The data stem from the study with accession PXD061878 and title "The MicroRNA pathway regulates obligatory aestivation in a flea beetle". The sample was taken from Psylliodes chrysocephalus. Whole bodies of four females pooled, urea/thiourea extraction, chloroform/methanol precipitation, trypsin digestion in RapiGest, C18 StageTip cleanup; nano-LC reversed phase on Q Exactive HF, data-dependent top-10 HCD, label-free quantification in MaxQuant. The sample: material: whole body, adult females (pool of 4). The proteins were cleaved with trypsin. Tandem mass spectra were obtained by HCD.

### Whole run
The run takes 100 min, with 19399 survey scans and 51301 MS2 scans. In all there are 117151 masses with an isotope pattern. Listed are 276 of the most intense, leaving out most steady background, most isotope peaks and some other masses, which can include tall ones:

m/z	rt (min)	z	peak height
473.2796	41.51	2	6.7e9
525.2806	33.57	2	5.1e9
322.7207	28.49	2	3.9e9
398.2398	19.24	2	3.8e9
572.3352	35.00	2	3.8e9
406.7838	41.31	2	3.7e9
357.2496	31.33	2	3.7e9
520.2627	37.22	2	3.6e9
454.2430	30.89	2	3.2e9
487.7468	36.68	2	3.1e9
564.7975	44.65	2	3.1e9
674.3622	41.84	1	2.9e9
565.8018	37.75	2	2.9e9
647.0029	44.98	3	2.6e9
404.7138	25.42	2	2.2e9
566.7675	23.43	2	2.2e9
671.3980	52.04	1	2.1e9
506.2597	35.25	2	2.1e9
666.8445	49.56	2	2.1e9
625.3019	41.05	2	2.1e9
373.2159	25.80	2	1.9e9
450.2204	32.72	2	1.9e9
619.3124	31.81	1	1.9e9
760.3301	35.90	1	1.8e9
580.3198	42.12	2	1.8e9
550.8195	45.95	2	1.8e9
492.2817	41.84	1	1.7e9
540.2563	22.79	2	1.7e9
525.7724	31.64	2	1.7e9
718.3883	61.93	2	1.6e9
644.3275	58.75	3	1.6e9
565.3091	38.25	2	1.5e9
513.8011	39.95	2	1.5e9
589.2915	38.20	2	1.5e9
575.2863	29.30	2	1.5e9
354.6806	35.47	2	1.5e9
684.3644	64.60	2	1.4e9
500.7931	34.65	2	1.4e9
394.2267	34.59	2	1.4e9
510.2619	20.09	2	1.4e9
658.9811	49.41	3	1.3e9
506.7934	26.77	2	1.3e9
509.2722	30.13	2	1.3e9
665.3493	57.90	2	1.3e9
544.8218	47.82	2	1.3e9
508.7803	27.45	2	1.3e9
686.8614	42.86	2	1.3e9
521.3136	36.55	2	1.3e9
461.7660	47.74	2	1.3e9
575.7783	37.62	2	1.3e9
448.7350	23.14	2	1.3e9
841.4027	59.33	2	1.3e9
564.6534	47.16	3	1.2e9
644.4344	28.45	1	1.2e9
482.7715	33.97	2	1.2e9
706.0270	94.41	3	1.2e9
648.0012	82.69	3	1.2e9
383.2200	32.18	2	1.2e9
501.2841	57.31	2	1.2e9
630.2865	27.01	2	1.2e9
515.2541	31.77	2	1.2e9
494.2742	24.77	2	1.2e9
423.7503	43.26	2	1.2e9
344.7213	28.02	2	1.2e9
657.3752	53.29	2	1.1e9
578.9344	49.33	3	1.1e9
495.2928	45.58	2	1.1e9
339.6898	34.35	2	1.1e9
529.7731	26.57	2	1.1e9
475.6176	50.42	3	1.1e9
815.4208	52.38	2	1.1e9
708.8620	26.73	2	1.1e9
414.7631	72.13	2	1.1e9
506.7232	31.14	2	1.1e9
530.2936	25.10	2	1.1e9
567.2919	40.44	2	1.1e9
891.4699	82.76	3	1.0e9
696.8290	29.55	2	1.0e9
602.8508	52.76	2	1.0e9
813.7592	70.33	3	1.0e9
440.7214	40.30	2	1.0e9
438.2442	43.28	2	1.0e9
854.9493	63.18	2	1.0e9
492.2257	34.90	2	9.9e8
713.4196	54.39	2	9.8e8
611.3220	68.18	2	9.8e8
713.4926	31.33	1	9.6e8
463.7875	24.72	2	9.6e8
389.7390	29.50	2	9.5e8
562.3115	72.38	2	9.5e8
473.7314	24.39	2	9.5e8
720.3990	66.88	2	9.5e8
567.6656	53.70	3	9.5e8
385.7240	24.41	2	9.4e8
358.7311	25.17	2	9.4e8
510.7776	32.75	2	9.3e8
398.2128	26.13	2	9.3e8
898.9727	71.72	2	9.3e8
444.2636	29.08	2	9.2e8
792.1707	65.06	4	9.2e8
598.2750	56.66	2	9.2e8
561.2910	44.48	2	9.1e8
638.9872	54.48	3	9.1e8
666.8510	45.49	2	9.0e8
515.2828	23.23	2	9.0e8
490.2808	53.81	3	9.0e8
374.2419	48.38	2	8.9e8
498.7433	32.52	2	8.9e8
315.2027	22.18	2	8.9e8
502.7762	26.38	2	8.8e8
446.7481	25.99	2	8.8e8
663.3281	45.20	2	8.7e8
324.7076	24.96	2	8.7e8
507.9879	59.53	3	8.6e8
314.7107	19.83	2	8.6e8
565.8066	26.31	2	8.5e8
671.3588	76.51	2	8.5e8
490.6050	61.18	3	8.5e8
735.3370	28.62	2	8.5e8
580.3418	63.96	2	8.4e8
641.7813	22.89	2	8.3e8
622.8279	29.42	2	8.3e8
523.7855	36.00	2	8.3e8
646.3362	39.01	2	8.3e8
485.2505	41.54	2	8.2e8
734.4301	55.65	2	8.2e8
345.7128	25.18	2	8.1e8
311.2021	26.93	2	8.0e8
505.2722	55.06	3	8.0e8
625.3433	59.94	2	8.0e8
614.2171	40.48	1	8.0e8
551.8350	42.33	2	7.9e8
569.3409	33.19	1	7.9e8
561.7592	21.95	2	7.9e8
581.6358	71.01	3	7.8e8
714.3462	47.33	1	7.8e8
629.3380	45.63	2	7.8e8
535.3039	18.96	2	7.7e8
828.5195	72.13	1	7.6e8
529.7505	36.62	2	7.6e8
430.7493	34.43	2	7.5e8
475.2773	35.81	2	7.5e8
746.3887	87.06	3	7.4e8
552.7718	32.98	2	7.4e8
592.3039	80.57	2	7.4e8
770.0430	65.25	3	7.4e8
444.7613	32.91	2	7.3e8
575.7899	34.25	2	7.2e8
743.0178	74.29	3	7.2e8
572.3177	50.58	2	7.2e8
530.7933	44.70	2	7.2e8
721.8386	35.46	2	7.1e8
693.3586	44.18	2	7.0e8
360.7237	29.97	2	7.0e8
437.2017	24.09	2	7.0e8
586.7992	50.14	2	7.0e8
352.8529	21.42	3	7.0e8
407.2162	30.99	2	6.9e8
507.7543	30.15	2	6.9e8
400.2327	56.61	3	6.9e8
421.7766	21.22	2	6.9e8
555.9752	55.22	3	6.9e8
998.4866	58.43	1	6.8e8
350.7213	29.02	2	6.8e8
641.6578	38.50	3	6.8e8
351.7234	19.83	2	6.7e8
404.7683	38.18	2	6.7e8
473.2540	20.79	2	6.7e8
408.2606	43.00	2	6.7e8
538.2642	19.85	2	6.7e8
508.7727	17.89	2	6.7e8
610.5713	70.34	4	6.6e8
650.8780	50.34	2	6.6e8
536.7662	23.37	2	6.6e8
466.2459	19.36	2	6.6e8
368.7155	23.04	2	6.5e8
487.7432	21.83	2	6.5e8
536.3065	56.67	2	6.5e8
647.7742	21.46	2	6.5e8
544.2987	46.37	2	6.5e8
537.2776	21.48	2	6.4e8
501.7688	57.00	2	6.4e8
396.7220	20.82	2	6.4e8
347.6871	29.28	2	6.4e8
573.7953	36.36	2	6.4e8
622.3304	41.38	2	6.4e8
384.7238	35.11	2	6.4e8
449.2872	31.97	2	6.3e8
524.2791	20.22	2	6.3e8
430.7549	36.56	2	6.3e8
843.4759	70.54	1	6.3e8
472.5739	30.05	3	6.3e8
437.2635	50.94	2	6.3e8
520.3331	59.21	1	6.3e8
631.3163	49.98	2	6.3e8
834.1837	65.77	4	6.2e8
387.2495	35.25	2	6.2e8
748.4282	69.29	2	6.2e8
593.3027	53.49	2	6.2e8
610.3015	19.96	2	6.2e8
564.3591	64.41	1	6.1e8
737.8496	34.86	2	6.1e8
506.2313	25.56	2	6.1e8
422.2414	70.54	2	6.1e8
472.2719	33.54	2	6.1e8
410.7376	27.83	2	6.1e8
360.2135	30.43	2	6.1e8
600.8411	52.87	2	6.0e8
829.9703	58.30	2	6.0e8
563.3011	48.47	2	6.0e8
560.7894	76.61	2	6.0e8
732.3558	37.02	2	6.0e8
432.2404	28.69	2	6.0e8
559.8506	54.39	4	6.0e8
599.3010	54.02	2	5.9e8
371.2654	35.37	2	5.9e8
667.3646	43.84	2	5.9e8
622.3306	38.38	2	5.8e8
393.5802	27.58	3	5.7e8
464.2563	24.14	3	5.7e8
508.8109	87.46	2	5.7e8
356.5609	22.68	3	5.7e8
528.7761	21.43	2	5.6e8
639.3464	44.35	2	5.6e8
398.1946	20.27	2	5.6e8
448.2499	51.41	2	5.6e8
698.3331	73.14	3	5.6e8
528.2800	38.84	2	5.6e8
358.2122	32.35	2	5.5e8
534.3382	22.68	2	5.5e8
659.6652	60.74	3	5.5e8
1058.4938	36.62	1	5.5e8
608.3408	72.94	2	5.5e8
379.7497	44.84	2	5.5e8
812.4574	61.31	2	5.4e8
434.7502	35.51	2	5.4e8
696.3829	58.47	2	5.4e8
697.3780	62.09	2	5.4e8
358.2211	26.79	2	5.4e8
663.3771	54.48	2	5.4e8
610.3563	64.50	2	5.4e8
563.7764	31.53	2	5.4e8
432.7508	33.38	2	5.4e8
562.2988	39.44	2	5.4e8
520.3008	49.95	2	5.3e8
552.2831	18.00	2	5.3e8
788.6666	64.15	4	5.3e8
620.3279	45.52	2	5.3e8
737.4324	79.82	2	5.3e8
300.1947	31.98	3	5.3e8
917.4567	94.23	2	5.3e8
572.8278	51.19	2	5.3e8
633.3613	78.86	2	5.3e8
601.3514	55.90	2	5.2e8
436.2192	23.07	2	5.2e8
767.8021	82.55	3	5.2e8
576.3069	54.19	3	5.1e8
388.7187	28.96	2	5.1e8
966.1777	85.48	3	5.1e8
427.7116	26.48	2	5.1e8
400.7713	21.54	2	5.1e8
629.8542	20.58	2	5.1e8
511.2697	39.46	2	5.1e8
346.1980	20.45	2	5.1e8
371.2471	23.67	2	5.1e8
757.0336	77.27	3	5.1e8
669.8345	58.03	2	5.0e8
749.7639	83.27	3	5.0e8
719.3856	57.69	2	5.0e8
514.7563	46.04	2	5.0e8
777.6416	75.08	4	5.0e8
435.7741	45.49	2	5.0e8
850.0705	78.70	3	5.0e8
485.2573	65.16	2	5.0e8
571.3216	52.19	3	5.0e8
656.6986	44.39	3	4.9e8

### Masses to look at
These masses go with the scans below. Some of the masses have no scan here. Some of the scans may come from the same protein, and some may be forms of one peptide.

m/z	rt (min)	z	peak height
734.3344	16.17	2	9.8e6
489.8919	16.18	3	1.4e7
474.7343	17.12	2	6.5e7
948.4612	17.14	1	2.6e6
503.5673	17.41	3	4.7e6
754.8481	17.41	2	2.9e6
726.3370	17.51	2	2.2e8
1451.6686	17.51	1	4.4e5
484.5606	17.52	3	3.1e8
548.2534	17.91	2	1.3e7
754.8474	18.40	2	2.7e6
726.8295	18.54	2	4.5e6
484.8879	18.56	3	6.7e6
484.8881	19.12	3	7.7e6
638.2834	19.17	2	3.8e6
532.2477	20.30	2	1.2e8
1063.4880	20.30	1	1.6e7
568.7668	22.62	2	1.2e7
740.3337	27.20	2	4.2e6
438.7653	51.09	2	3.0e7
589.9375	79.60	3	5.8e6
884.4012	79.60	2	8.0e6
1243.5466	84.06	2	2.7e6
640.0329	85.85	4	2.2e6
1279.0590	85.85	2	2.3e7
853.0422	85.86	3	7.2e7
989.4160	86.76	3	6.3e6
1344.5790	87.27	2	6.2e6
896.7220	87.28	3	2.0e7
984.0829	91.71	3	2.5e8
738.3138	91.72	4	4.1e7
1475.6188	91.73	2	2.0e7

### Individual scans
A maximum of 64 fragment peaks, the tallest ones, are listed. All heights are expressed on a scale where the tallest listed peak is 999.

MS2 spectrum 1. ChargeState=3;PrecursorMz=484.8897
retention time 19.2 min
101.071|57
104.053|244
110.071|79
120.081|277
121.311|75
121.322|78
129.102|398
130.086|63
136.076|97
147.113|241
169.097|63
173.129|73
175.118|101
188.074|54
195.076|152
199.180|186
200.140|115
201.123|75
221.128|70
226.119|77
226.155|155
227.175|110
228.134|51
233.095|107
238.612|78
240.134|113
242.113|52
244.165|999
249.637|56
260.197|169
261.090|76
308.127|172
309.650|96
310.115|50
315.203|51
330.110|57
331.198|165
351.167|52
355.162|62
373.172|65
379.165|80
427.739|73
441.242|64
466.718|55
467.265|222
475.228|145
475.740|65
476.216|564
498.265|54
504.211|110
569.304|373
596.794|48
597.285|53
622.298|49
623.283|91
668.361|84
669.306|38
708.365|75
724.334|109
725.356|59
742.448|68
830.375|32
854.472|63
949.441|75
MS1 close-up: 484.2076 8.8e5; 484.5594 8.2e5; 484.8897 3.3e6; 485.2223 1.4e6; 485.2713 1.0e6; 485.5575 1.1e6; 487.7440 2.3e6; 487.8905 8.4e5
Call: none found

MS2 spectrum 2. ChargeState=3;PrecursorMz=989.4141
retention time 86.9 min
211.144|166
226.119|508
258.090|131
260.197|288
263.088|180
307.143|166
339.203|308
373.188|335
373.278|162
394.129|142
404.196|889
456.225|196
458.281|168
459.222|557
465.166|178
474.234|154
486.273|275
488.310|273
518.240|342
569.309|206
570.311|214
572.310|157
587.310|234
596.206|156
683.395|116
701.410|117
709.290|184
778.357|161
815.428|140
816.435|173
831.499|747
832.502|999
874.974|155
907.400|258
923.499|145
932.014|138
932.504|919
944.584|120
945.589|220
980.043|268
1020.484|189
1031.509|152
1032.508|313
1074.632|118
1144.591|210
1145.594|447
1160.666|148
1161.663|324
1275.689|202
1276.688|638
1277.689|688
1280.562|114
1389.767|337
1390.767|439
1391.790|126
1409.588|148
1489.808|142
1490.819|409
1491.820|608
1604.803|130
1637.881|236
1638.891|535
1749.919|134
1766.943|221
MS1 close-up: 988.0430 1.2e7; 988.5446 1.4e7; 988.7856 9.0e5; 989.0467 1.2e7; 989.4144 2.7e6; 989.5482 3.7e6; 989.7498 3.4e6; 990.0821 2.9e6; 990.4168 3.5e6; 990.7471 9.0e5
Call: MMMAMIDQAC[+57.0215]SSTVEEMLEM[+15.9949]LNPC[+57.0215]K (99%)
Protein: Uncharacterized protein (PSYICH_LOCUS2983, A0A9P0CMK9)
Fragment assignments:
263.088 → b2
307.143 → y2
394.129 → b3
404.196 → y3
465.166 → b4
518.240 → y4
596.206 → b5
709.290 → b6
778.357 → y6
907.400 → y7
1020.484 → y8
1280.562 → y10
Probable co-eluting peptide: LPQFTIDSEIPFVDILK (2+), giving b2 211.144, y2 260.197, b3 339.203, y3 373.278, b4 486.273, y4 488.310, b7 815.428, y7 831.499, y8 944.584, b9 1031.509, b10 1144.591, y11 1275.689, y13 1489.808

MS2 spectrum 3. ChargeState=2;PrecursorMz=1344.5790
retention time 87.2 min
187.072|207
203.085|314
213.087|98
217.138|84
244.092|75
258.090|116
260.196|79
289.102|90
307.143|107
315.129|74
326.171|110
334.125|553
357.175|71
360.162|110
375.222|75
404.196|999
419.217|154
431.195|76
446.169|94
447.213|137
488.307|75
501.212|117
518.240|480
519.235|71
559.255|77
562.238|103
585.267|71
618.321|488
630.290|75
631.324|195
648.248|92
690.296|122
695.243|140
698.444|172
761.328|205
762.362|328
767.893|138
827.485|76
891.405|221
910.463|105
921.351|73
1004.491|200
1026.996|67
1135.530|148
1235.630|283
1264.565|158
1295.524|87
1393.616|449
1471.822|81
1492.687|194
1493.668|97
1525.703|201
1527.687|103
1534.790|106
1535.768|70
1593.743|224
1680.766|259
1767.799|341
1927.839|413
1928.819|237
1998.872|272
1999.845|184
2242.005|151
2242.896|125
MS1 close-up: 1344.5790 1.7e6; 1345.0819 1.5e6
Relative to scan 2, the neutral mass is about 278.08 Da lighter. Recurring here: that scan's y2, y3 and y4.
Call: MAMIDQAC[+57.0215]SSTVEEMLEMLNPC[+57.0215]K (99%)
Protein: Uncharacterized protein (PSYICH_LOCUS2983, A0A9P0CMK9)
Fragment assignments:
203.085 → b2
244.092 → internal-DQ
258.090 → internal-PC[+57.0215]
307.143 → y2
315.129 → internal-DQA
334.125 → b3
357.175 → internal-IDQ
360.162 → internal-MID
404.196 → y3
419.217 → a4
431.195 → internal-AMID
447.213 → b4
501.212 → y4-NH3
518.240 → y4
562.238 → b5
631.324 → y5
690.296 → b6
761.328 → b7
762.362 → y6
891.405 → y7
1004.491 → y8
1135.530 → y9
1264.565 → y10
1393.616 → y11
1492.687 → y12
1593.743 → y13
1680.766 → y14
1767.799 → y15
1927.839 → y16
1998.872 → y17

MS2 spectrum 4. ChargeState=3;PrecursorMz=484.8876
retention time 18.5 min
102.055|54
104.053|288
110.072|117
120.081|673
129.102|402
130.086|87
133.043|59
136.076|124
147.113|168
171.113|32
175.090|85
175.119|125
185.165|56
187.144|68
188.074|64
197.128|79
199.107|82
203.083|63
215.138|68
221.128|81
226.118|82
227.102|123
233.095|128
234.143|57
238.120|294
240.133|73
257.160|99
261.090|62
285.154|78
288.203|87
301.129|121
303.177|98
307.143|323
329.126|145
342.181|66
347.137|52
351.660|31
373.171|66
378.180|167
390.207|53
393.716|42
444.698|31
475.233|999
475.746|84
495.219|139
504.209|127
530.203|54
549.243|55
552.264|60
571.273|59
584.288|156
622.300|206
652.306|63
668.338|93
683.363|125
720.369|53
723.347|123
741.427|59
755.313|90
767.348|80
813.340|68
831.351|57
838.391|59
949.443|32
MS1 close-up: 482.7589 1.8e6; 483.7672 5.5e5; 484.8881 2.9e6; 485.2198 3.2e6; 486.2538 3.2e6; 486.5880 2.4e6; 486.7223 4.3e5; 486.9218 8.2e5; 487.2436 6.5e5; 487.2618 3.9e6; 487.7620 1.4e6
Call: MEKDPQ[+0.9840]TFPAC[+57.0215]K (95%)
Protein: Uncharacterized protein (PSYICH_LOCUS2983, A0A9P0CMK9)
Fragment assignments:
102.055 → imm. E
104.053 → imm. M
120.081 → imm. F
129.102 → y1-H2O
130.086 → y1-NH3
133.043 → imm. C(cam)
147.113 → y1
199.107 → internal-PQ[+0.9840]-CO
227.102 → internal-PQ[+0.9840]
233.095 → a2
238.120 → y4++
261.090 → b2
307.143 → y2
329.126 → internal-PAC[+57.0215]
373.171 → internal-EKD
378.180 → y3
475.233 → y4
504.209 → b4
622.300 → y5
652.306 → y11-H2O++
723.347 → y6
813.340 → b7-H2O
831.351 → b7
949.443 → y8

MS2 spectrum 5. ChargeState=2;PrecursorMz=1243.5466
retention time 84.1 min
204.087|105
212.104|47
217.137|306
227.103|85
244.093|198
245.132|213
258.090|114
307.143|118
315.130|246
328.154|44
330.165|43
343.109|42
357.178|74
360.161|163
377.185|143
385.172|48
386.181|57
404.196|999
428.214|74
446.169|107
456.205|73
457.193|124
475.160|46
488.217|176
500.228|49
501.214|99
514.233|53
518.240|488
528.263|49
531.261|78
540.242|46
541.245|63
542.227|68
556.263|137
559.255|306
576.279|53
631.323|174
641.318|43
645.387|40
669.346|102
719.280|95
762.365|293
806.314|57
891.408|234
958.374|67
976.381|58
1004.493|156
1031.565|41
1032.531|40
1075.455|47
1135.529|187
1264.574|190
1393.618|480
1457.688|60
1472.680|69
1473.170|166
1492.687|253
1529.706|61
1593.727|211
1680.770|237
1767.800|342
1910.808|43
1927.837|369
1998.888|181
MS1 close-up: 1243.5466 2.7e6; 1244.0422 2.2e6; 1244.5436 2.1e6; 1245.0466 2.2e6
Against scan 3, this peptide measures about 202.06 Da lighter. Shared peaks include that scan's y9, y10, y11, y12, y13, y14, y15 and y16. Moved by the same mass: that scan's b7 to 559.255 (b5 here).
Call: MIDQAC[+57.0215]SSTVEEMLEMLNPC[+57.0215]K (99%)
Protein: Uncharacterized protein (PSYICH_LOCUS2983, A0A9P0CMK9)
Fragment assignments:
212.104 → internal-NP
217.137 → a2
244.093 → internal-DQ
245.132 → b2
258.090 → internal-PC[+57.0215]
307.143 → y2
315.130 → internal-DQA
330.165 → internal-TVE
357.178 → internal-IDQ
360.161 → b3
404.196 → y3
428.214 → internal-IDQA
475.160 → internal-DQAC[+57.0215]
488.217 → b4
500.228 → y4-H2O
501.214 → y4-NH3
518.240 → y4
531.261 → a5
541.245 → b5-H2O
542.227 → b5-NH3
559.255 → b5
631.323 → y5
719.280 → b6
762.365 → y6
806.314 → b7
891.408 → y7
976.381 → b9-H2O
1004.493 → y8
1075.455 → b10-H2O
1135.529 → y9
1264.574 → y10
1393.618 → y11
1492.687 → y12
1593.727 → y13
1680.770 → y14
1767.800 → y15
1910.808 → y16-NH3
1927.837 → y16

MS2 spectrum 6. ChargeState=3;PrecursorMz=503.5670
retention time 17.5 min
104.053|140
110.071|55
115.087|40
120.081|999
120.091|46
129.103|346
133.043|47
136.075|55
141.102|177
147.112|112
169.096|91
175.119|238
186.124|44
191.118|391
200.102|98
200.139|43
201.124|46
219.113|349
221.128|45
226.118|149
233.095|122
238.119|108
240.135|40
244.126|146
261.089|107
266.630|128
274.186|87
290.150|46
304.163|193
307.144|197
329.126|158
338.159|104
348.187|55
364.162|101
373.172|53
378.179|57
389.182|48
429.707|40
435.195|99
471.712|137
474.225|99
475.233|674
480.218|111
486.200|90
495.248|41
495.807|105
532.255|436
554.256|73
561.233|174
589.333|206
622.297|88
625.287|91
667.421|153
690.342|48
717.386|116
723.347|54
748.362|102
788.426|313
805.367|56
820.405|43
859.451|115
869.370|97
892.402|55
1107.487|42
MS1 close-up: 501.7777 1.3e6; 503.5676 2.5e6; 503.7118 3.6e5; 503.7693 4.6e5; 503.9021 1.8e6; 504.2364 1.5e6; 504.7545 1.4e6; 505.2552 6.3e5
Call: [+57.0215]-MEKDPQTFPAC[+57.0215]K (25%) or MEKD[+57.0215]PQTFPAC[+57.0215]K (25%) or MEK[+57.0215]DPQTFPAC[+57.0215]K (20%)
Protein: Uncharacterized protein (PSYICH_LOCUS2983, A0A9P0CMK9), if the peptide is right
Fragment assignments, taking the likeliest candidate:
104.053 → imm. M
120.081 → imm. F
129.103 → y1-H2O
133.043 → imm. C(cam)
147.112 → y1
238.119 → y4++
307.144 → y2
329.126 → internal-PAC[+57.0215]
373.172 → internal-EKD
378.179 → y3
435.195 → b7-H2O++
475.233 → y4
561.233 → b4
622.297 → y5
723.347 → y6

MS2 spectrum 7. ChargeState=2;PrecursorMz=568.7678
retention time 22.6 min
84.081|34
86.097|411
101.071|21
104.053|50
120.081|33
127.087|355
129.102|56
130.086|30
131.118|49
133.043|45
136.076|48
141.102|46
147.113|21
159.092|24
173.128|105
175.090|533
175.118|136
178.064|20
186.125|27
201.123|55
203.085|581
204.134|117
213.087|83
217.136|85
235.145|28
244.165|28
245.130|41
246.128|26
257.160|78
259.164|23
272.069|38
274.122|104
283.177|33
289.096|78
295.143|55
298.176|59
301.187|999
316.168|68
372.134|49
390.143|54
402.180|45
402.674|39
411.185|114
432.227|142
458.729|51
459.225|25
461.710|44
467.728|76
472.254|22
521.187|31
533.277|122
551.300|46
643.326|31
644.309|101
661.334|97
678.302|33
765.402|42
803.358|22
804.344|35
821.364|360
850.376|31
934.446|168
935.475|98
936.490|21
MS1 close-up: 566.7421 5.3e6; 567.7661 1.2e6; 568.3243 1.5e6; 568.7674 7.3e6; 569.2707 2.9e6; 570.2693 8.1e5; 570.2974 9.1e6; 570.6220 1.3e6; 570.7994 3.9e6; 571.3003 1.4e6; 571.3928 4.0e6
Call: AMIC[+57.0215]QTMPK[+57.0215] (30%) or AMIC[+57.0215]QTM[+57.0215]PK (10%)
Protein: Uncharacterized protein (PSYICH_LOCUS2983, A0A9P0CMK9), if the peptide is right
Fragment assignments, taking the likeliest candidate:
86.097 → imm. L/I
101.071 → imm. Q
104.053 → imm. M
133.043 → imm. C(cam)
175.090 → a2
186.125 → y1-H2O
203.085 → b2
204.134 → y1
217.136 → internal-MI-CO
245.130 → internal-MI
246.128 → internal-IC[+57.0215]-CO
274.122 → internal-IC[+57.0215]
283.177 → y2-H2O
289.096 → internal-C[+57.0215]Q
301.187 → y2
316.168 → b3
372.134 → internal-C[+57.0215]QT-H2O
390.143 → internal-C[+57.0215]QT
402.180 → y6-H2O++
402.674 → y6-NH3++
411.185 → y6++
432.227 → y3
467.728 → y7++
521.187 → internal-C[+57.0215]QTM
533.277 → y4
643.326 → y5-H2O
644.309 → y5-NH3
661.334 → y5
803.358 → y6-H2O
804.344 → y6-NH3
821.364 → y6
934.446 → y7

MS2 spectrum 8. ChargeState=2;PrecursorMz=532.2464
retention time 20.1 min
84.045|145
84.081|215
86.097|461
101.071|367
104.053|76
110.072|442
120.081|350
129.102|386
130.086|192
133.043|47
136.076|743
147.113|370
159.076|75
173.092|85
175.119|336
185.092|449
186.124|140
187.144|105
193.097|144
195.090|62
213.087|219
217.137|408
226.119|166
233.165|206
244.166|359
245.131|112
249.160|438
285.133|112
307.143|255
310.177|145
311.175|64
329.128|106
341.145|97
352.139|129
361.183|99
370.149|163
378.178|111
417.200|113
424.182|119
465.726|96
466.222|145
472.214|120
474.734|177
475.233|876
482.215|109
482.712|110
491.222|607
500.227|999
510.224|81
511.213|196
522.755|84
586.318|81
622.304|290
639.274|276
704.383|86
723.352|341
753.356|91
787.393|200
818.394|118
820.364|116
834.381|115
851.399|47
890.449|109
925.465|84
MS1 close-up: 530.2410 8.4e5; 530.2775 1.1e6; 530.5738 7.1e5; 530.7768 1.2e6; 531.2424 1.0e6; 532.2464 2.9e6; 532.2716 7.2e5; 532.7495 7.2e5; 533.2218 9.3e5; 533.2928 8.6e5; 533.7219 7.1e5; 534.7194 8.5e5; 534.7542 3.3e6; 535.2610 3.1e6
Compared with scan 4, the neutral mass is about 389.16 Da lighter. Recurring here: scan 4's y1, y2, y3, y4, y5 and y6.
Call: DPQTFPAC[+57.0215]K (99%)
Protein: Uncharacterized protein (PSYICH_LOCUS2983, A0A9P0CMK9)
Fragment assignments:
84.045 → imm. Q-NH3
84.081 → imm. K-NH3
101.071 → imm. Q
120.081 → imm. F
129.102 → y1-H2O
130.086 → y1-NH3
133.043 → imm. C(cam)
147.113 → y1
185.092 → a2
213.087 → b2
307.143 → y2
329.128 → internal-PAC[+57.0215]
341.145 → b3
378.178 → y3
417.200 → y7-H2O++
424.182 → b4-H2O
465.726 → y8-H2O++
466.222 → y8-NH3++
474.734 → y8++
475.233 → y4
622.304 → y5
723.352 → y6
834.381 → y7-NH3
851.399 → y7

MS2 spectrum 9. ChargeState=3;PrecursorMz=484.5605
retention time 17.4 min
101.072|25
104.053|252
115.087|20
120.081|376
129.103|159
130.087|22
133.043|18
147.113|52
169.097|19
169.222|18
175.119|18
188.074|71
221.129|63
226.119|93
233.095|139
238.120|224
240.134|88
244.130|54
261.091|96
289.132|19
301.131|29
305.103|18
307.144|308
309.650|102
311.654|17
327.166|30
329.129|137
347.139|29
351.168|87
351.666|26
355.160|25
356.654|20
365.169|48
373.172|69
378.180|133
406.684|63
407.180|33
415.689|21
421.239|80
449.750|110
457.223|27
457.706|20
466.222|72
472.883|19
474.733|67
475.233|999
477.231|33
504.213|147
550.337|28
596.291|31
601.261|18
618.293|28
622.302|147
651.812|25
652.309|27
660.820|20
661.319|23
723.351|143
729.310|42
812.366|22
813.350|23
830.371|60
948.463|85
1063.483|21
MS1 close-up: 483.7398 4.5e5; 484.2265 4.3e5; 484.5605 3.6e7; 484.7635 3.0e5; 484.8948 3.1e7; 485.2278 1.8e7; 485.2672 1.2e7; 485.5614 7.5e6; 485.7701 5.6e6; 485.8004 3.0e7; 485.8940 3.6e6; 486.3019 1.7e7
Compared with scan 4, the neutral mass is about 0.98 Da lighter. Shared peaks include that scan's b4, y1, y2, y3, y4, y4++, y5 and y6. Moved by the same mass: scan 4's b7 to 830.371, y8 to 948.463.
Call: MEKDPQTFPAC[+57.0215]K (99%)
Protein: Uncharacterized protein (PSYICH_LOCUS2983, A0A9P0CMK9)
Fragment assignments:
101.072 → imm. Q
104.053 → imm. M
120.081 → imm. F
129.103 → y1-H2O
130.087 → y1-NH3
133.043 → imm. C(cam)
147.113 → y1
169.097 → internal-PA
226.119 → internal-PQ
233.095 → a2
238.120 → y4++
244.130 → internal-KD
261.091 → b2
289.132 → y2-H2O
301.131 → b5++
307.144 → y2
311.654 → y5++
327.166 → internal-PQT
329.129 → internal-PAC[+57.0215]
355.160 → internal-EKD-H2O
356.654 → b6-NH3++
365.169 → b6++
373.172 → internal-EKD
378.180 → y3
406.684 → b7-H2O++
407.180 → b7-NH3++
415.689 → b7++
457.223 → y4-H2O
466.222 → y8-NH3++
474.733 → y8++
475.233 → y4
504.213 → b4
596.291 → y10++
601.261 → b5
622.302 → y5
651.812 → y11-H2O++
652.309 → y11-NH3++
660.820 → y11++
661.319 → y11++ isotope
723.351 → y6
812.366 → b7-H2O
813.350 → b7-NH3
830.371 → b7
948.463 → y8
1063.483 → y9

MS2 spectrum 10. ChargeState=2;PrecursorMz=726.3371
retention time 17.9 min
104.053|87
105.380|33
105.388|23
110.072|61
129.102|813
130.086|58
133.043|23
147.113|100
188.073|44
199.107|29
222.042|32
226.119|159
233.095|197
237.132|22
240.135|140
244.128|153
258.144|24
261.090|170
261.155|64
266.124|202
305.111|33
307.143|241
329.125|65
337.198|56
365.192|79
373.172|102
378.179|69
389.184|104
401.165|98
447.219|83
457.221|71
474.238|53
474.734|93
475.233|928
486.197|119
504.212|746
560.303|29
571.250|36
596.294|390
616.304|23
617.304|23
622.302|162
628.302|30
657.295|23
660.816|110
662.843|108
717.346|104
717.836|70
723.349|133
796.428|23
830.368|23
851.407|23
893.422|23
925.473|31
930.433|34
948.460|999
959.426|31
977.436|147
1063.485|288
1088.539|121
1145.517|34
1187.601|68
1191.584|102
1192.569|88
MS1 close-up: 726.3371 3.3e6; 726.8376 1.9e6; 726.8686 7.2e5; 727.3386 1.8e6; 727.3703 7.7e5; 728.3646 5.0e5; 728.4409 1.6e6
Same neutral mass as scan 9, in a different charge state. Recurring here: that scan's y4, y5, y6, y8, y8++, y9, y10++ and y11++.
Call: MEKDPQTFPAC[+57.0215]K (99%)
Protein: Uncharacterized protein (PSYICH_LOCUS2983, A0A9P0CMK9)
Fragment assignments:
104.053 → imm. M
129.102 → y1-H2O
130.086 → y1-NH3
133.043 → imm. C(cam)
147.113 → y1
226.119 → internal-PQ
233.095 → a2
240.135 → internal-EK-H2O
244.128 → internal-KD
258.144 → internal-EK
261.090 → b2
307.143 → y2
329.125 → internal-PAC[+57.0215]
373.172 → internal-EKD
378.179 → y3
389.184 → b3
457.221 → y4-H2O
474.734 → y8++
475.233 → y4
486.197 → b4-H2O
504.212 → b4
596.294 → y10++
622.302 → y5
660.816 → y11++
723.349 → y6
830.368 → b7
851.407 → y7
948.460 → y8
959.426 → b8-H2O
977.436 → b8
1063.485 → y9
1191.584 → y10

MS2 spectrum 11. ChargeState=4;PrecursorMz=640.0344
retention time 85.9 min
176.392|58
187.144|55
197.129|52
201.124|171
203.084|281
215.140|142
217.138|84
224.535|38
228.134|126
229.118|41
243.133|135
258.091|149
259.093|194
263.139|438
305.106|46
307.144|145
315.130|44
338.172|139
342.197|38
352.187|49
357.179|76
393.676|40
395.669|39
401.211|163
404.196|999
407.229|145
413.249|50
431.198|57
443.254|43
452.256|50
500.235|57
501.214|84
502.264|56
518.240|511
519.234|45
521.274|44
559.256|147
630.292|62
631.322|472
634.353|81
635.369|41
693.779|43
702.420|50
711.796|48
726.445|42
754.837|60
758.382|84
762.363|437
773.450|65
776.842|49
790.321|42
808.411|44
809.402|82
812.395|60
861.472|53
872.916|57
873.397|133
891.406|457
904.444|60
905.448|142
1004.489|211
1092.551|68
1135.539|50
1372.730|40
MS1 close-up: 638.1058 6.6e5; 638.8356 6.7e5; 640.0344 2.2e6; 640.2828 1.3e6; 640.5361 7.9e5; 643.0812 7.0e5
Compared with scan 5, this peptide measures about 71.03 Da heavier. Recurring here: scan 5's y2, y3, y4, y5, y6, y7, y8 and y9. Shifted by that mass: that scan's b3 to 431.198 (b4 here), b4 to 559.256 (b5 here), b5 to 630.292 (b6 here), b6 to 790.321 (b7 here).
Call: AMIDQAC[+57.0215]SSTVEEMLEMLNPC[+57.0215]K (99%)
Protein: Uncharacterized protein (PSYICH_LOCUS2983, A0A9P0CMK9)
Fragment assignments:
201.124 → internal-TV
203.084 → b2
215.140 → internal-LE-CO
228.134 → internal-LN
229.118 → internal-ID
243.133 → internal-LE
258.091 → internal-PC[+57.0215]
259.093 → internal-EE
307.144 → y2
315.130 → internal-DQA
357.179 → internal-IDQ
404.196 → y3
431.198 → b4
501.214 → y4-NH3
518.240 → y4
559.256 → b5
630.292 → b6
631.322 → y5
762.363 → y6
790.321 → b7
873.397 → y7-H2O
891.406 → y7
1004.489 → y8
1135.539 → y9

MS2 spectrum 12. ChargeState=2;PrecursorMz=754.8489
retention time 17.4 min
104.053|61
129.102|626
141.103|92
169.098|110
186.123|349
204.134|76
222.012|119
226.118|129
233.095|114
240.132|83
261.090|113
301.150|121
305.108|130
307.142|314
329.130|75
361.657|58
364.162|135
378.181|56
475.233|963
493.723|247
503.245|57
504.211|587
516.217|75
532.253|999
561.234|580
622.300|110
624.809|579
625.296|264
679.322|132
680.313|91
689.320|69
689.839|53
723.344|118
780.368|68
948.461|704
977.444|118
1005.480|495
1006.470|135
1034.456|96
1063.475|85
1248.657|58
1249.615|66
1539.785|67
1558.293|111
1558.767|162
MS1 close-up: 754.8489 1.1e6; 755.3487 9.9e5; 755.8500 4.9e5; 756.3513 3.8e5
Call: MEK[+57.0215]DPQTFPAC[+57.0215]K (50%) or MEKDPQTFPAC[+57.0215]K[+57.0215] (10%)
Protein: Uncharacterized protein (PSYICH_LOCUS2983, A0A9P0CMK9), if the peptide is right
Fragment assignments, taking the likeliest candidate:
104.053 → imm. M
129.102 → y1-H2O
141.103 → internal-PA-CO
169.098 → internal-PA
226.118 → internal-PQ
233.095 → a2
261.090 → b2
301.150 → internal-K[+57.0215]D
307.142 → y2
378.181 → y3
475.233 → y4
532.253 → y9++
561.234 → b4
622.300 → y5
624.809 → y10++
680.313 → y11-H2O++
689.320 → y11++
723.344 → y6
948.461 → y8
1006.470 → a8
1034.456 → b8
1063.475 → y9

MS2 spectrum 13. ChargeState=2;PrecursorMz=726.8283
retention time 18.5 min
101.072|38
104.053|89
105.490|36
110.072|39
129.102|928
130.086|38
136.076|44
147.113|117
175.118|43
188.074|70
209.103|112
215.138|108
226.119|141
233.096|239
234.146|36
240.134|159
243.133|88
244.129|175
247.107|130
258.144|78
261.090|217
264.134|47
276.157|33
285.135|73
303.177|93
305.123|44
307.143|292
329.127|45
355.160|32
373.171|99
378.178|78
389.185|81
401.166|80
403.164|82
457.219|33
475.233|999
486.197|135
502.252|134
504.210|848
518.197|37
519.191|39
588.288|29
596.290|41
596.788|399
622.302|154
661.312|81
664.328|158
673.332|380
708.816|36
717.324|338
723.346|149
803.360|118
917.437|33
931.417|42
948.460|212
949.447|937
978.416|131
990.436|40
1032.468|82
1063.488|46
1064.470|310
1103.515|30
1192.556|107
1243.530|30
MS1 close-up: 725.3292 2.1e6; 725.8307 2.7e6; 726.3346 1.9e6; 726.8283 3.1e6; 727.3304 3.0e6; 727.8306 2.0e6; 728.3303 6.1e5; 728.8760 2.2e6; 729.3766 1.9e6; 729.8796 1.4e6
The same neutral mass as scan 4, in a different charge state and at about the same time. Shared peaks include scan 4's b4, y1, y2, y3, y4, y5, y6 and y8.
Call: MEKDPQ[+0.9840]TFPAC[+57.0215]K (98%)
Protein: Uncharacterized protein (PSYICH_LOCUS2983, A0A9P0CMK9)
Fragment assignments:
104.053 → imm. M
129.102 → y1-H2O
130.086 → y1-NH3
147.113 → y1
233.096 → a2
240.134 → internal-EK-H2O
244.129 → internal-KD
258.144 → internal-EK
261.090 → b2
307.143 → y2
329.127 → internal-PAC[+57.0215]
355.160 → internal-EKD-H2O
373.171 → internal-EKD
378.178 → y3
389.185 → b3
457.219 → y4-H2O
475.233 → y4
486.197 → b4-H2O
504.210 → b4
596.788 → y10++
622.302 → y5
661.312 → y11++
723.346 → y6
949.447 → y8
978.416 → b8
1064.470 → y9
1192.556 → y10

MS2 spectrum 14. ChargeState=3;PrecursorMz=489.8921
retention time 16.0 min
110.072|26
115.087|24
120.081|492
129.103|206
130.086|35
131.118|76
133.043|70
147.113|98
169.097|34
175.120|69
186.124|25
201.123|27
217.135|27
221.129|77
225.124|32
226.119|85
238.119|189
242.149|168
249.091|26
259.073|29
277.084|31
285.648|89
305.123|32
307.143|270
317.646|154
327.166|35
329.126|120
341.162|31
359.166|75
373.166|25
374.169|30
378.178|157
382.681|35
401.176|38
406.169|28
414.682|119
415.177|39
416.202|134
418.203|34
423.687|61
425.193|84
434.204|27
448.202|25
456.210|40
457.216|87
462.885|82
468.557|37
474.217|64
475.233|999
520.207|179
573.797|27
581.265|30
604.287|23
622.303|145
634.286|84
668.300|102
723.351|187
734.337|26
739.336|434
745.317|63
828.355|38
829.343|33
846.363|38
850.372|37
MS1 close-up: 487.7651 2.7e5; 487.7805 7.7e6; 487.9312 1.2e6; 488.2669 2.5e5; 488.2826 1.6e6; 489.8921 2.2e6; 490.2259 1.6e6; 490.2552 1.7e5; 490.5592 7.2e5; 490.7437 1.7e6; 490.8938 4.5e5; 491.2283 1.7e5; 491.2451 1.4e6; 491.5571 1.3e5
Against scan 9, the neutral mass is about 15.99 Da heavier. Recurring here: scan 9's y1, y2, y3, y4, y4++, y5 and y6. Moved by the same mass, divided by the ion's charge: scan 9's b2 to 277.084, b4 to 520.207, b6++ to 373.166, b7 to 846.363, b7++ to 423.687.
Call: M[+15.9949]EKDPQTFPAC[+57.0215]K (99%)
Protein: Uncharacterized protein (PSYICH_LOCUS2983, A0A9P0CMK9)
Fragment assignments:
120.081 → imm. F
129.103 → y1-H2O
130.086 → y1-NH3
133.043 → imm. C(cam)
147.113 → y1
169.097 → internal-PA
226.119 → internal-PQ
238.119 → y4++
249.091 → a2
259.073 → b2-H2O
277.084 → b2
307.143 → y2
327.166 → internal-PQT
329.126 → internal-PAC[+57.0215]
373.166 → b6++
378.178 → y3
414.682 → b7-H2O++
415.177 → b7-NH3++
423.687 → b7++
456.210 → b4-CH4SO
468.557 → parent-CH4SO+++
475.233 → y4
520.207 → b4
581.265 → b10++
622.303 → y5
723.351 → y6
734.337 → parent++
745.317 → b6
828.355 → b7-H2O
829.343 → b7-NH3
846.363 → b7

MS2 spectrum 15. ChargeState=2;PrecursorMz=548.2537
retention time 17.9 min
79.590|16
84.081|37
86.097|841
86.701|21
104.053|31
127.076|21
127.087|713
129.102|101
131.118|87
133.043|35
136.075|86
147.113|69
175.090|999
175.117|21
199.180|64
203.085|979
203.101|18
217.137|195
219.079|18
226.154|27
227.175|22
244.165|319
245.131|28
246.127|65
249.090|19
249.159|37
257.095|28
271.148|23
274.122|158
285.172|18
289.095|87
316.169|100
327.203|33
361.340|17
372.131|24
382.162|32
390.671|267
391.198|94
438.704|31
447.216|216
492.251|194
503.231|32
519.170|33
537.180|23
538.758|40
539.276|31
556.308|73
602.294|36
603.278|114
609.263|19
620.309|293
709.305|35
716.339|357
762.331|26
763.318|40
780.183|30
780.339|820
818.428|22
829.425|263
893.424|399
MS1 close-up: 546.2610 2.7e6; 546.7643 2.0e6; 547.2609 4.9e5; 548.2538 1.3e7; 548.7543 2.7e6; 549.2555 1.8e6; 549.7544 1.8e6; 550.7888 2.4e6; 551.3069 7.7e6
Call: AMIC[+57.0215]QTM[+15.9949]PK (99%)
Protein: Uncharacterized protein (PSYICH_LOCUS2983, A0A9P0CMK9)
Fragment assignments:
84.081 → imm. K-NH3
86.097 → imm. L/I
104.053 → imm. M
129.102 → y1-H2O
133.043 → imm. C(cam)
147.113 → y1
175.090 → a2
203.085 → b2
217.137 → internal-MI-CO
226.154 → y2-H2O
244.165 → y2
245.131 → internal-MI
246.127 → internal-IC[+57.0215]-CO
249.090 → internal-TM[+15.9949]
274.122 → internal-IC[+57.0215]
289.095 → internal-C[+57.0215]Q
316.169 → b3
327.203 → y3-CH4SO
382.162 → y6-NH3++
390.671 → y6++
391.198 → y3
438.704 → y7-NH3++
447.216 → y7++
492.251 → y4
503.231 → internal-IC[+57.0215]QT
537.180 → internal-C[+57.0215]QTM[+15.9949]
556.308 → y5-CH4SO
602.294 → y5-H2O
603.278 → y5-NH3
620.309 → y5
716.339 → y6-CH4SO
762.331 → y6-H2O
763.318 → y6-NH3
780.339 → y6
829.425 → y7-CH4SO
893.424 → y7

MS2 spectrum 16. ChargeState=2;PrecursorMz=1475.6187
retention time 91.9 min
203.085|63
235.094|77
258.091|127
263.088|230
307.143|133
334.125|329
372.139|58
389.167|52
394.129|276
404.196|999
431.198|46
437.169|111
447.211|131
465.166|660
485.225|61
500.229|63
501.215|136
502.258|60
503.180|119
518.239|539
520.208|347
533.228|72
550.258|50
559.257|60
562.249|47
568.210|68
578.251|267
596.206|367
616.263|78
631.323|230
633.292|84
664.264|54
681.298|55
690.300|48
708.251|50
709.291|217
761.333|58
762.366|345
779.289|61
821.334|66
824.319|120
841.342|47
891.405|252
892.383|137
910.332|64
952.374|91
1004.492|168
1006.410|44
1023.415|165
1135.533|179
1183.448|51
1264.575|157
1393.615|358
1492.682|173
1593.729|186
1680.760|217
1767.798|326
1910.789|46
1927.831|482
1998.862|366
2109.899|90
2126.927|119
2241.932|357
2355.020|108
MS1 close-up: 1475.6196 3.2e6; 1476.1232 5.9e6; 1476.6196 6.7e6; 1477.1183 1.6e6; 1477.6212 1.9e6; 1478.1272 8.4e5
Against scan 2, this peptide measures about 16.00 Da lighter. Shared peaks include scan 2's b2, b3, b4, b5, b6, y2, y3 and y4. Moved by the same mass: scan 2's y6 to 762.366, y7 to 891.405, y8 to 1004.492, y10 to 1264.575.
Call: MMMAMIDQAC[+57.0215]SSTVEEMLEMLNPC[+57.0215]K (99%)
Protein: Uncharacterized protein (PSYICH_LOCUS2983, A0A9P0CMK9)
Fragment assignments:
203.085 → internal-MA
235.094 → a2
258.091 → internal-PC[+57.0215]
263.088 → b2
307.143 → y2
334.125 → internal-MMA
394.129 → b3
404.196 → y3
431.198 → internal-AMID
437.169 → a4
447.211 → internal-MAMI
465.166 → b4
500.229 → y4-H2O
501.215 → y4-NH3
518.239 → y4
568.210 → a5
596.206 → b5
631.323 → y5
681.298 → a6
709.291 → b6
762.366 → y6
824.319 → b7
891.405 → y7
952.374 → b8
1004.492 → y8
1023.415 → b9
1135.533 → y9
1183.448 → b10
1264.575 → y10
1393.615 → y11
1492.682 → y12
1593.729 → y13
1680.760 → y14
1767.798 → y15
1910.789 → y16-NH3
1927.831 → y16
1998.862 → y17
2109.899 → y18-NH3
2126.927 → y18
2241.932 → y19
2355.020 → y20

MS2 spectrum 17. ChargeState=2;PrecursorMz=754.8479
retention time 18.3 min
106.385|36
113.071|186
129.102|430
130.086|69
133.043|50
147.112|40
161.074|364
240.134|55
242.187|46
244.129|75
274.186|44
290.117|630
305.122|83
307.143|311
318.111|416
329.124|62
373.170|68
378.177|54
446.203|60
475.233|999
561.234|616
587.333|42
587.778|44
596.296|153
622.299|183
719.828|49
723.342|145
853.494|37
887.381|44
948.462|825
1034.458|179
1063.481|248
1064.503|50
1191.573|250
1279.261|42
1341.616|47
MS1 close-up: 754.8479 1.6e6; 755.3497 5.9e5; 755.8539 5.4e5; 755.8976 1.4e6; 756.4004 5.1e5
Relative to scan 9, the neutral mass is about 57.02 Da heavier. Recurring here: scan 9's y2, y3, y4, y5, y6, y8, y9 and y10++. Shifted by that mass: scan 9's b2 to 318.111, b4 to 561.234, b7 to 887.381.
Call: [+57.0215]-MEKDPQTFPAC[+57.0215]K (70%)
Protein: Uncharacterized protein (PSYICH_LOCUS2983, A0A9P0CMK9), if the peptide is right
Fragment assignments:
129.102 → y1-H2O
130.086 → y1-NH3
133.043 → imm. C(cam)
147.112 → y1
161.074 → a1
244.129 → internal-KD
290.117 → a2
307.143 → y2
318.111 → b2
329.124 → internal-PAC[+57.0215]
373.170 → internal-EKD
378.177 → y3
446.203 → b3
475.233 → y4
561.234 → b4
587.778 → y10-NH3++
596.296 → y10++
622.299 → y5
723.342 → y6
887.381 → b7
948.462 → y8
1034.458 → b8
1063.481 → y9
1191.573 → y10

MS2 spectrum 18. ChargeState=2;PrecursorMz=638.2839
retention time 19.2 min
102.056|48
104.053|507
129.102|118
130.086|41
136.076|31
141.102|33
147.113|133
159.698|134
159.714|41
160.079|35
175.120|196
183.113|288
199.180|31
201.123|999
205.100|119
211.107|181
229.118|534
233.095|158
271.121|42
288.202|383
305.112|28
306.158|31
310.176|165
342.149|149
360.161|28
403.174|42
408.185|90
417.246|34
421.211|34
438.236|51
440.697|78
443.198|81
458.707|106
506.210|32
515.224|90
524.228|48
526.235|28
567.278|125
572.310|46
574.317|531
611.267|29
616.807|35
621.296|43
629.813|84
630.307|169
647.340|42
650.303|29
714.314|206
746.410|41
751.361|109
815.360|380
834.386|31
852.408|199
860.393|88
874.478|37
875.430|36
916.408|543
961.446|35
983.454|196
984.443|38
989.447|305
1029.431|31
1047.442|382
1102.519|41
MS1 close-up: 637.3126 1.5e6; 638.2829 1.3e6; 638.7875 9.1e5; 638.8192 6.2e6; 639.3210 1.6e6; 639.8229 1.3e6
Call: EVMTTM[+15.9949]EQYK (99%)
Protein: Uncharacterized protein (PSYICH_LOCUS2983, A0A9P0CMK9)
Fragment assignments:
102.056 → a1
104.053 → imm. M
129.102 → y1-H2O
130.086 → y1-NH3
136.076 → imm. Y
147.113 → y1
201.123 → a2
205.100 → internal-MT-CO
211.107 → b2-H2O
229.118 → b2
233.095 → internal-MT
310.176 → y2
342.149 → b3-H2O
360.161 → b3
408.185 → y6++
421.211 → y3-NH3
438.236 → y3
443.198 → b4-H2O
458.707 → y7++
515.224 → y8-H2O++
524.228 → y8++
567.278 → y4
714.314 → y5
751.361 → y6-CH4SO
815.360 → y6
852.408 → y7-CH4SO
916.408 → y7
983.454 → y8-CH4SO
1029.431 → y8-H2O
1047.442 → y8

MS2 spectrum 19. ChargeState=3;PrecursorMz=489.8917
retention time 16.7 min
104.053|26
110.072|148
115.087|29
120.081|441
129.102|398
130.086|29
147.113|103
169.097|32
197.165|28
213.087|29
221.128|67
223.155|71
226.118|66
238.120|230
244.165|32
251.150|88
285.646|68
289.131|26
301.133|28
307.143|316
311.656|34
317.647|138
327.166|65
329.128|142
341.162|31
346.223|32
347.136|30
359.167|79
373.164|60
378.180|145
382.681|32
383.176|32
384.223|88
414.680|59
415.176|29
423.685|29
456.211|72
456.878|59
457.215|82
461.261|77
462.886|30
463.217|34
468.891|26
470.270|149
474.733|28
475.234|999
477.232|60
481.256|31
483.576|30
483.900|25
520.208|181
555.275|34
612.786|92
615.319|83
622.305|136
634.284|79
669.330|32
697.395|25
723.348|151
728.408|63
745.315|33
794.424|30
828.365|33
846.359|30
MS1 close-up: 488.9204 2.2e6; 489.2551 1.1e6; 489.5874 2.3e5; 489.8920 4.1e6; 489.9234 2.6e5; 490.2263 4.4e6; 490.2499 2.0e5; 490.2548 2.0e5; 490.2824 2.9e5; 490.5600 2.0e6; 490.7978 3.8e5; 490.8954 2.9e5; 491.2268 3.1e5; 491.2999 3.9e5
Same precursor as scan 14. The peaks in common include that scan's b7++, y1, y2, y3, y4, y4++, y5 and y6.
Call: M[+15.9949]EKDPQTFPAC[+57.0215]K (99%)
Protein: Uncharacterized protein (PSYICH_LOCUS2983, A0A9P0CMK9)
Fragment assignments:
104.053 → imm. M
120.081 → imm. F
129.102 → y1-H2O
130.086 → y1-NH3
147.113 → y1
169.097 → internal-PA
213.087 → b2-CH4SO
226.118 → internal-PQ
238.120 → y4++
289.131 → y2-H2O
307.143 → y2
311.656 → y5++
327.166 → internal-PQT
329.128 → internal-PAC[+57.0215]
373.164 → b6++
378.180 → y3
414.680 → b7-H2O++
415.176 → b7-NH3++
423.685 → b7++
456.211 → b4-CH4SO
474.733 → y8++
475.234 → y4
520.208 → b4
622.305 → y5
723.348 → y6
745.315 → b6
828.365 → b7-H2O
846.359 → b7

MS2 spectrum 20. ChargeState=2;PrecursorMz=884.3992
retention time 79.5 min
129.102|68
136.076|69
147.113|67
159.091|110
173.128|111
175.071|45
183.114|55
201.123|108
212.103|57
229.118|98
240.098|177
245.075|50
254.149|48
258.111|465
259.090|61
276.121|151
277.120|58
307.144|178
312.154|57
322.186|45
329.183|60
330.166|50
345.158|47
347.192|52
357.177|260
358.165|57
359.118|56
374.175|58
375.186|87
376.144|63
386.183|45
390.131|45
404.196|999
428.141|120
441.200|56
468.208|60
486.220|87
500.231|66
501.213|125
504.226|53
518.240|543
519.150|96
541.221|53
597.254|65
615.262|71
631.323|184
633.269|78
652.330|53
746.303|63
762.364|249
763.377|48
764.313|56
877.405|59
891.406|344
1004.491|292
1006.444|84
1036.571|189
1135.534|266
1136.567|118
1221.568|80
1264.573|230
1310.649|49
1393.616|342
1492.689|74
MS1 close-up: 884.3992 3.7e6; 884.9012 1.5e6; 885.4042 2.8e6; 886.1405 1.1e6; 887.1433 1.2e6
Against scan 5, the neutral mass is about 718.29 Da lighter. Recurring here: that scan's y5, y6, y7, y8, y9, y10, y11 and y12.
Call: SSTVEEMLEMLNPC[+57.0215]K (99%)
Protein: Uncharacterized protein (PSYICH_LOCUS2983, A0A9P0CMK9)
Fragment assignments:
129.102 → y1-H2O
147.113 → y1
173.128 → internal-TV-CO
175.071 → b2
183.114 → internal-TV-H2O
201.123 → internal-TV
212.103 → internal-NP
229.118 → internal-VE
258.111 → b3-H2O
259.090 → internal-EE
276.121 → b3
307.144 → y2
312.154 → internal-TVE-H2O
330.166 → internal-TVE
347.192 → a4
357.177 → b4-H2O
374.175 → internal-EML
375.186 → b4
386.183 → y3-H2O
390.131 → internal-EEM
404.196 → y3
486.220 → b5-H2O
500.231 → y4-H2O
501.213 → y4-NH3
504.226 → b5
518.240 → y4
615.262 → b6-H2O
631.323 → y5
633.269 → b6
746.303 → b7-H2O
762.364 → y6
764.313 → b7
877.405 → b8
891.406 → y7
1004.491 → y8
1006.444 → b9
1135.534 → y9
1264.573 → y10
1393.616 → y11
1492.689 → y12

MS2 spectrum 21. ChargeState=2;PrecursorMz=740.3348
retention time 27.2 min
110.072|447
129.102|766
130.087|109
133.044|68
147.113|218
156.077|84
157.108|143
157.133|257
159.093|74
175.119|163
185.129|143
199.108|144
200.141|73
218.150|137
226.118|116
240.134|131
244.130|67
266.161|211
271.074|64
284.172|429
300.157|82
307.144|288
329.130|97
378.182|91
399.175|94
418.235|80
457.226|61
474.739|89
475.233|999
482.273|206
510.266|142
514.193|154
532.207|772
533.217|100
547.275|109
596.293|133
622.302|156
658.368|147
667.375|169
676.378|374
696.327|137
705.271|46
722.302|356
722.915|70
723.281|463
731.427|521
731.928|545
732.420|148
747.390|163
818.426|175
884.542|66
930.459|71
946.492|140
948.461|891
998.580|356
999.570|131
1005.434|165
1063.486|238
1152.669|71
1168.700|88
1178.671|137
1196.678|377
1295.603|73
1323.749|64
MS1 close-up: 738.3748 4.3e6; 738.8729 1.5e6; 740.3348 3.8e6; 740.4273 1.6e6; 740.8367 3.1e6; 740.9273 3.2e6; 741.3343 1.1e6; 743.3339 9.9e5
Relative to scan 9, this peptide measures about 28.00 Da heavier. Shared peaks include that scan's y2, y3, y4, y5, y8, y8++, y9 and y10++. Shifted by that mass: that scan's b4 to 532.207.
Call: [+27.9949]-MEKDPQTFPAC[+57.0215]K (80%)
Protein: Uncharacterized protein (PSYICH_LOCUS2983, A0A9P0CMK9), if the peptide is right
Fragment assignments:
129.102 → y1-H2O
130.087 → y1-NH3
133.044 → imm. C(cam)
147.113 → y1
271.074 → b2-H2O
307.144 → y2
329.130 → internal-PAC[+57.0215]
378.182 → y3
457.226 → y4-H2O
474.739 → y8++
475.233 → y4
514.193 → b4-H2O
532.207 → b4
596.293 → y10++
622.302 → y5
948.461 → y8
1005.434 → b8
1063.486 → y9

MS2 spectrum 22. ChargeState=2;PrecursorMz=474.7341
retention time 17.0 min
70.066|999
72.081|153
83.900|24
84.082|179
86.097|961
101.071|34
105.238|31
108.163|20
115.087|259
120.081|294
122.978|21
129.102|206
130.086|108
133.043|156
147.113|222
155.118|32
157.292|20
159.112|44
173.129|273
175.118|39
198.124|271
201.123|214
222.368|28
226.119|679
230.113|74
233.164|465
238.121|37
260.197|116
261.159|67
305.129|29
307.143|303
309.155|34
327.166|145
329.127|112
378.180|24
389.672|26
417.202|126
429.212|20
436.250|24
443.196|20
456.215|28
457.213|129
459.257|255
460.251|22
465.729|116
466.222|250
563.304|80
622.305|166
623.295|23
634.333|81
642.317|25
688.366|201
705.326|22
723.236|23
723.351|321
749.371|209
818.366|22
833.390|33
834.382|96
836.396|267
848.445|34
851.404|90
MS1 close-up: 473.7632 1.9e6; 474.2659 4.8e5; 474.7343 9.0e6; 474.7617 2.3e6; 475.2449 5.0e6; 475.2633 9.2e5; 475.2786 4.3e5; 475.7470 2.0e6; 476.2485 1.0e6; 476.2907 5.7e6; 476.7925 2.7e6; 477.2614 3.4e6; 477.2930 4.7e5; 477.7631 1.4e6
Relative to scan 8, this peptide measures about 115.02 Da lighter. The peaks in common include that scan's y1, y2, y3, y5, y6 and y7. Moved by the same mass: that scan's b3 to 226.119 (b2 here).
Call: PQTFPAC[+57.0215]K (99%)
Protein: Uncharacterized protein (PSYICH_LOCUS2983, A0A9P0CMK9)
Fragment assignments:
70.066 → imm. P
84.082 → imm. K-NH3
101.071 → imm. Q
120.081 → imm. F
129.102 → y1-H2O
130.086 → y1-NH3
133.043 → imm. C(cam)
147.113 → y1
198.124 → a2
226.119 → b2
230.113 → internal-QT
238.121 → y4++
307.143 → y2
309.155 → b3-H2O
327.166 → b3
329.127 → internal-PAC[+57.0215]
378.180 → y3
417.202 → y7-H2O++
457.213 → b4-NH3
465.729 → parent-H2O++
466.222 → parent-NH3++
622.305 → y5
642.317 → b6
723.351 → y6
833.390 → y7-H2O
834.382 → y7-NH3
851.404 → y7

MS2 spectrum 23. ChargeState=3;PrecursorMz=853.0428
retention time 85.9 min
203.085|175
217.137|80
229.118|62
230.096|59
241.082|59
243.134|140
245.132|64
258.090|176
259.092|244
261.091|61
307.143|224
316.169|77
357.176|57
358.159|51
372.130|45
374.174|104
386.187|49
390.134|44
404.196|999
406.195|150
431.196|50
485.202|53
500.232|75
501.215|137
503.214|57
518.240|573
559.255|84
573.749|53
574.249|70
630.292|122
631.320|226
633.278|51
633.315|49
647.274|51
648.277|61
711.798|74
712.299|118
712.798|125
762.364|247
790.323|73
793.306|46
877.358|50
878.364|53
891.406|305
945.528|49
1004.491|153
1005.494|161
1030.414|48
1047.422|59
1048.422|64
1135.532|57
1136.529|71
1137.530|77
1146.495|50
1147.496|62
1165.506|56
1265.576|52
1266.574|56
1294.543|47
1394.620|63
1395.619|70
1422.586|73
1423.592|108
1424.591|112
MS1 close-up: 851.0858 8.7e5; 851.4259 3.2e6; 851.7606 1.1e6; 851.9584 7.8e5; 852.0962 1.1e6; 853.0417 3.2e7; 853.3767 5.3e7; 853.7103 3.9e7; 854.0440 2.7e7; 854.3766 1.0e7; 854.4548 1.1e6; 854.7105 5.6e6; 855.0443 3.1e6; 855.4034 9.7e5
The same neutral mass as scan 11, at another charge and at about the same time. Shared peaks include that scan's y2, y3, y4, y5, y6, y7, y8 and y9.
Call: AMIDQAC[+57.0215]SSTVEEMLEMLNPC[+57.0215]K (99%)
Protein: Uncharacterized protein (PSYICH_LOCUS2983, A0A9P0CMK9)
Fragment assignments:
203.085 → b2
217.137 → internal-MI-CO
229.118 → internal-ID
230.096 → internal-PC[+57.0215]-CO
241.082 → internal-EE-H2O
243.134 → internal-LE
245.132 → internal-MI
258.090 → internal-PC[+57.0215]
259.092 → internal-EE
261.091 → internal-EM
307.143 → y2
316.169 → b3
357.176 → internal-IDQ
358.159 → internal-VEE
374.174 → internal-EML
386.187 → y3-H2O
390.134 → internal-EEM
404.196 → y3
431.196 → b4
500.232 → y4-H2O
501.215 → y4-NH3
503.214 → internal-EEML
518.240 → y4
559.255 → b5
630.292 → b6
631.320 → y5
762.364 → y6
790.323 → b7
877.358 → b8
878.364 → b8 isotope
891.406 → y7
1004.491 → y8
1005.494 → y8 isotope
1047.422 → b10-H2O
1048.422 → b10-H2O isotope
1135.532 → y9
1136.529 → y9 isotope
1137.530 → y9 2nd isotope
1146.495 → b11-H2O
1147.496 → b11-H2O isotope
1422.586 → b13
1423.592 → b13 isotope
1424.591 → b13 2nd isotope

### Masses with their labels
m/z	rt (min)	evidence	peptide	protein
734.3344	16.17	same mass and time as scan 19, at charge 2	M[+15.9949]EKDPQTFPAC[+57.0215]K	Uncharacterized protein (A0A9P0CMK9)
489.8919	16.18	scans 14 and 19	M[+15.9949]EKDPQTFPAC[+57.0215]K	Uncharacterized protein (A0A9P0CMK9)
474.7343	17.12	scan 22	PQTFPAC[+57.0215]K	Uncharacterized protein (A0A9P0CMK9)
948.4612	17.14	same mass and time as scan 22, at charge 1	PQTFPAC[+57.0215]K	Uncharacterized protein (A0A9P0CMK9)
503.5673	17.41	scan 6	[+57.0215]-MEKDPQTFPAC[+57.0215]K (only a guess)	Uncharacterized protein (A0A9P0CMK9), if the peptide is right
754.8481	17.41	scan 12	MEK[+57.0215]DPQTFPAC[+57.0215]K (only a guess)	Uncharacterized protein (A0A9P0CMK9), if the peptide is right
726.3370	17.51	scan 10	MEKDPQTFPAC[+57.0215]K	Uncharacterized protein (A0A9P0CMK9)
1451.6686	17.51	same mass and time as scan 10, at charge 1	MEKDPQTFPAC[+57.0215]K	Uncharacterized protein (A0A9P0CMK9)
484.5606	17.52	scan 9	MEKDPQTFPAC[+57.0215]K	Uncharacterized protein (A0A9P0CMK9)
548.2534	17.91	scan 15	AMIC[+57.0215]QTM[+15.9949]PK	Uncharacterized protein (A0A9P0CMK9)
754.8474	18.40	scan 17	[+57.0215]-MEKDPQTFPAC[+57.0215]K (uncertain)	Uncharacterized protein (A0A9P0CMK9), if the peptide is right
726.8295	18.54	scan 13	MEKDPQ[+0.9840]TFPAC[+57.0215]K	Uncharacterized protein (A0A9P0CMK9)
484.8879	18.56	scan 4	MEKDPQ[+0.9840]TFPAC[+57.0215]K	Uncharacterized protein (A0A9P0CMK9)
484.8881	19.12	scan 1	no label	-
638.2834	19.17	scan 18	EVMTTM[+15.9949]EQYK	Uncharacterized protein (A0A9P0CMK9)
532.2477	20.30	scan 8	DPQTFPAC[+57.0215]K	Uncharacterized protein (A0A9P0CMK9)
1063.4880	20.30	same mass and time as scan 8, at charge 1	DPQTFPAC[+57.0215]K	Uncharacterized protein (A0A9P0CMK9)
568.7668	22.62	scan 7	AMIC[+57.0215]QTMPK[+57.0215] (only a guess)	Uncharacterized protein (A0A9P0CMK9), if the peptide is right
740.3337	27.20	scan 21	[+27.9949]-MEKDPQTFPAC[+57.0215]K (uncertain)	Uncharacterized protein (A0A9P0CMK9), if the peptide is right
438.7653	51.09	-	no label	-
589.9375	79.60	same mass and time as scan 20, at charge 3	SSTVEEMLEMLNPC[+57.0215]K	Uncharacterized protein (A0A9P0CMK9)
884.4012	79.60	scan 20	SSTVEEMLEMLNPC[+57.0215]K	Uncharacterized protein (A0A9P0CMK9)
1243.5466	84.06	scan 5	MIDQAC[+57.0215]SSTVEEMLEMLNPC[+57.0215]K	Uncharacterized protein (A0A9P0CMK9)
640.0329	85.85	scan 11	AMIDQAC[+57.0215]SSTVEEMLEMLNPC[+57.0215]K	Uncharacterized protein (A0A9P0CMK9)
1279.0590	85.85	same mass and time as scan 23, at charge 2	AMIDQAC[+57.0215]SSTVEEMLEMLNPC[+57.0215]K	Uncharacterized protein (A0A9P0CMK9)
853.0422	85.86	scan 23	AMIDQAC[+57.0215]SSTVEEMLEMLNPC[+57.0215]K	Uncharacterized protein (A0A9P0CMK9)
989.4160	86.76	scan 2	MMMAMIDQAC[+57.0215]SSTVEEMLEM[+15.9949]LNPC[+57.0215]K	Uncharacterized protein (A0A9P0CMK9)
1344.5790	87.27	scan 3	MAMIDQAC[+57.0215]SSTVEEMLEMLNPC[+57.0215]K	Uncharacterized protein (A0A9P0CMK9)
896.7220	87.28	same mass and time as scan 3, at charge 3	MAMIDQAC[+57.0215]SSTVEEMLEMLNPC[+57.0215]K	Uncharacterized protein (A0A9P0CMK9)
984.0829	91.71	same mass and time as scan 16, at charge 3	MMMAMIDQAC[+57.0215]SSTVEEMLEMLNPC[+57.0215]K	Uncharacterized protein (A0A9P0CMK9)
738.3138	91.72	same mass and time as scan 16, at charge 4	MMMAMIDQAC[+57.0215]SSTVEEMLEMLNPC[+57.0215]K	Uncharacterized protein (A0A9P0CMK9)
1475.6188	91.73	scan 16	MMMAMIDQAC[+57.0215]SSTVEEMLEMLNPC[+57.0215]K	Uncharacterized protein (A0A9P0CMK9)

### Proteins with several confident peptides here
- Scans 2, 3, 4, 5, 8, 9, 10, 11, 13, 14, 15, 16, 18, 19, 20, 22 and 23: 10 peptides of Uncharacterized protein (PSYICH_LOCUS2983, A0A9P0CMK9). These scans cover residues 126-172 and 179-187 of its 230 residues. Scans 6, 7, 12, 17 and 21 may belong here too.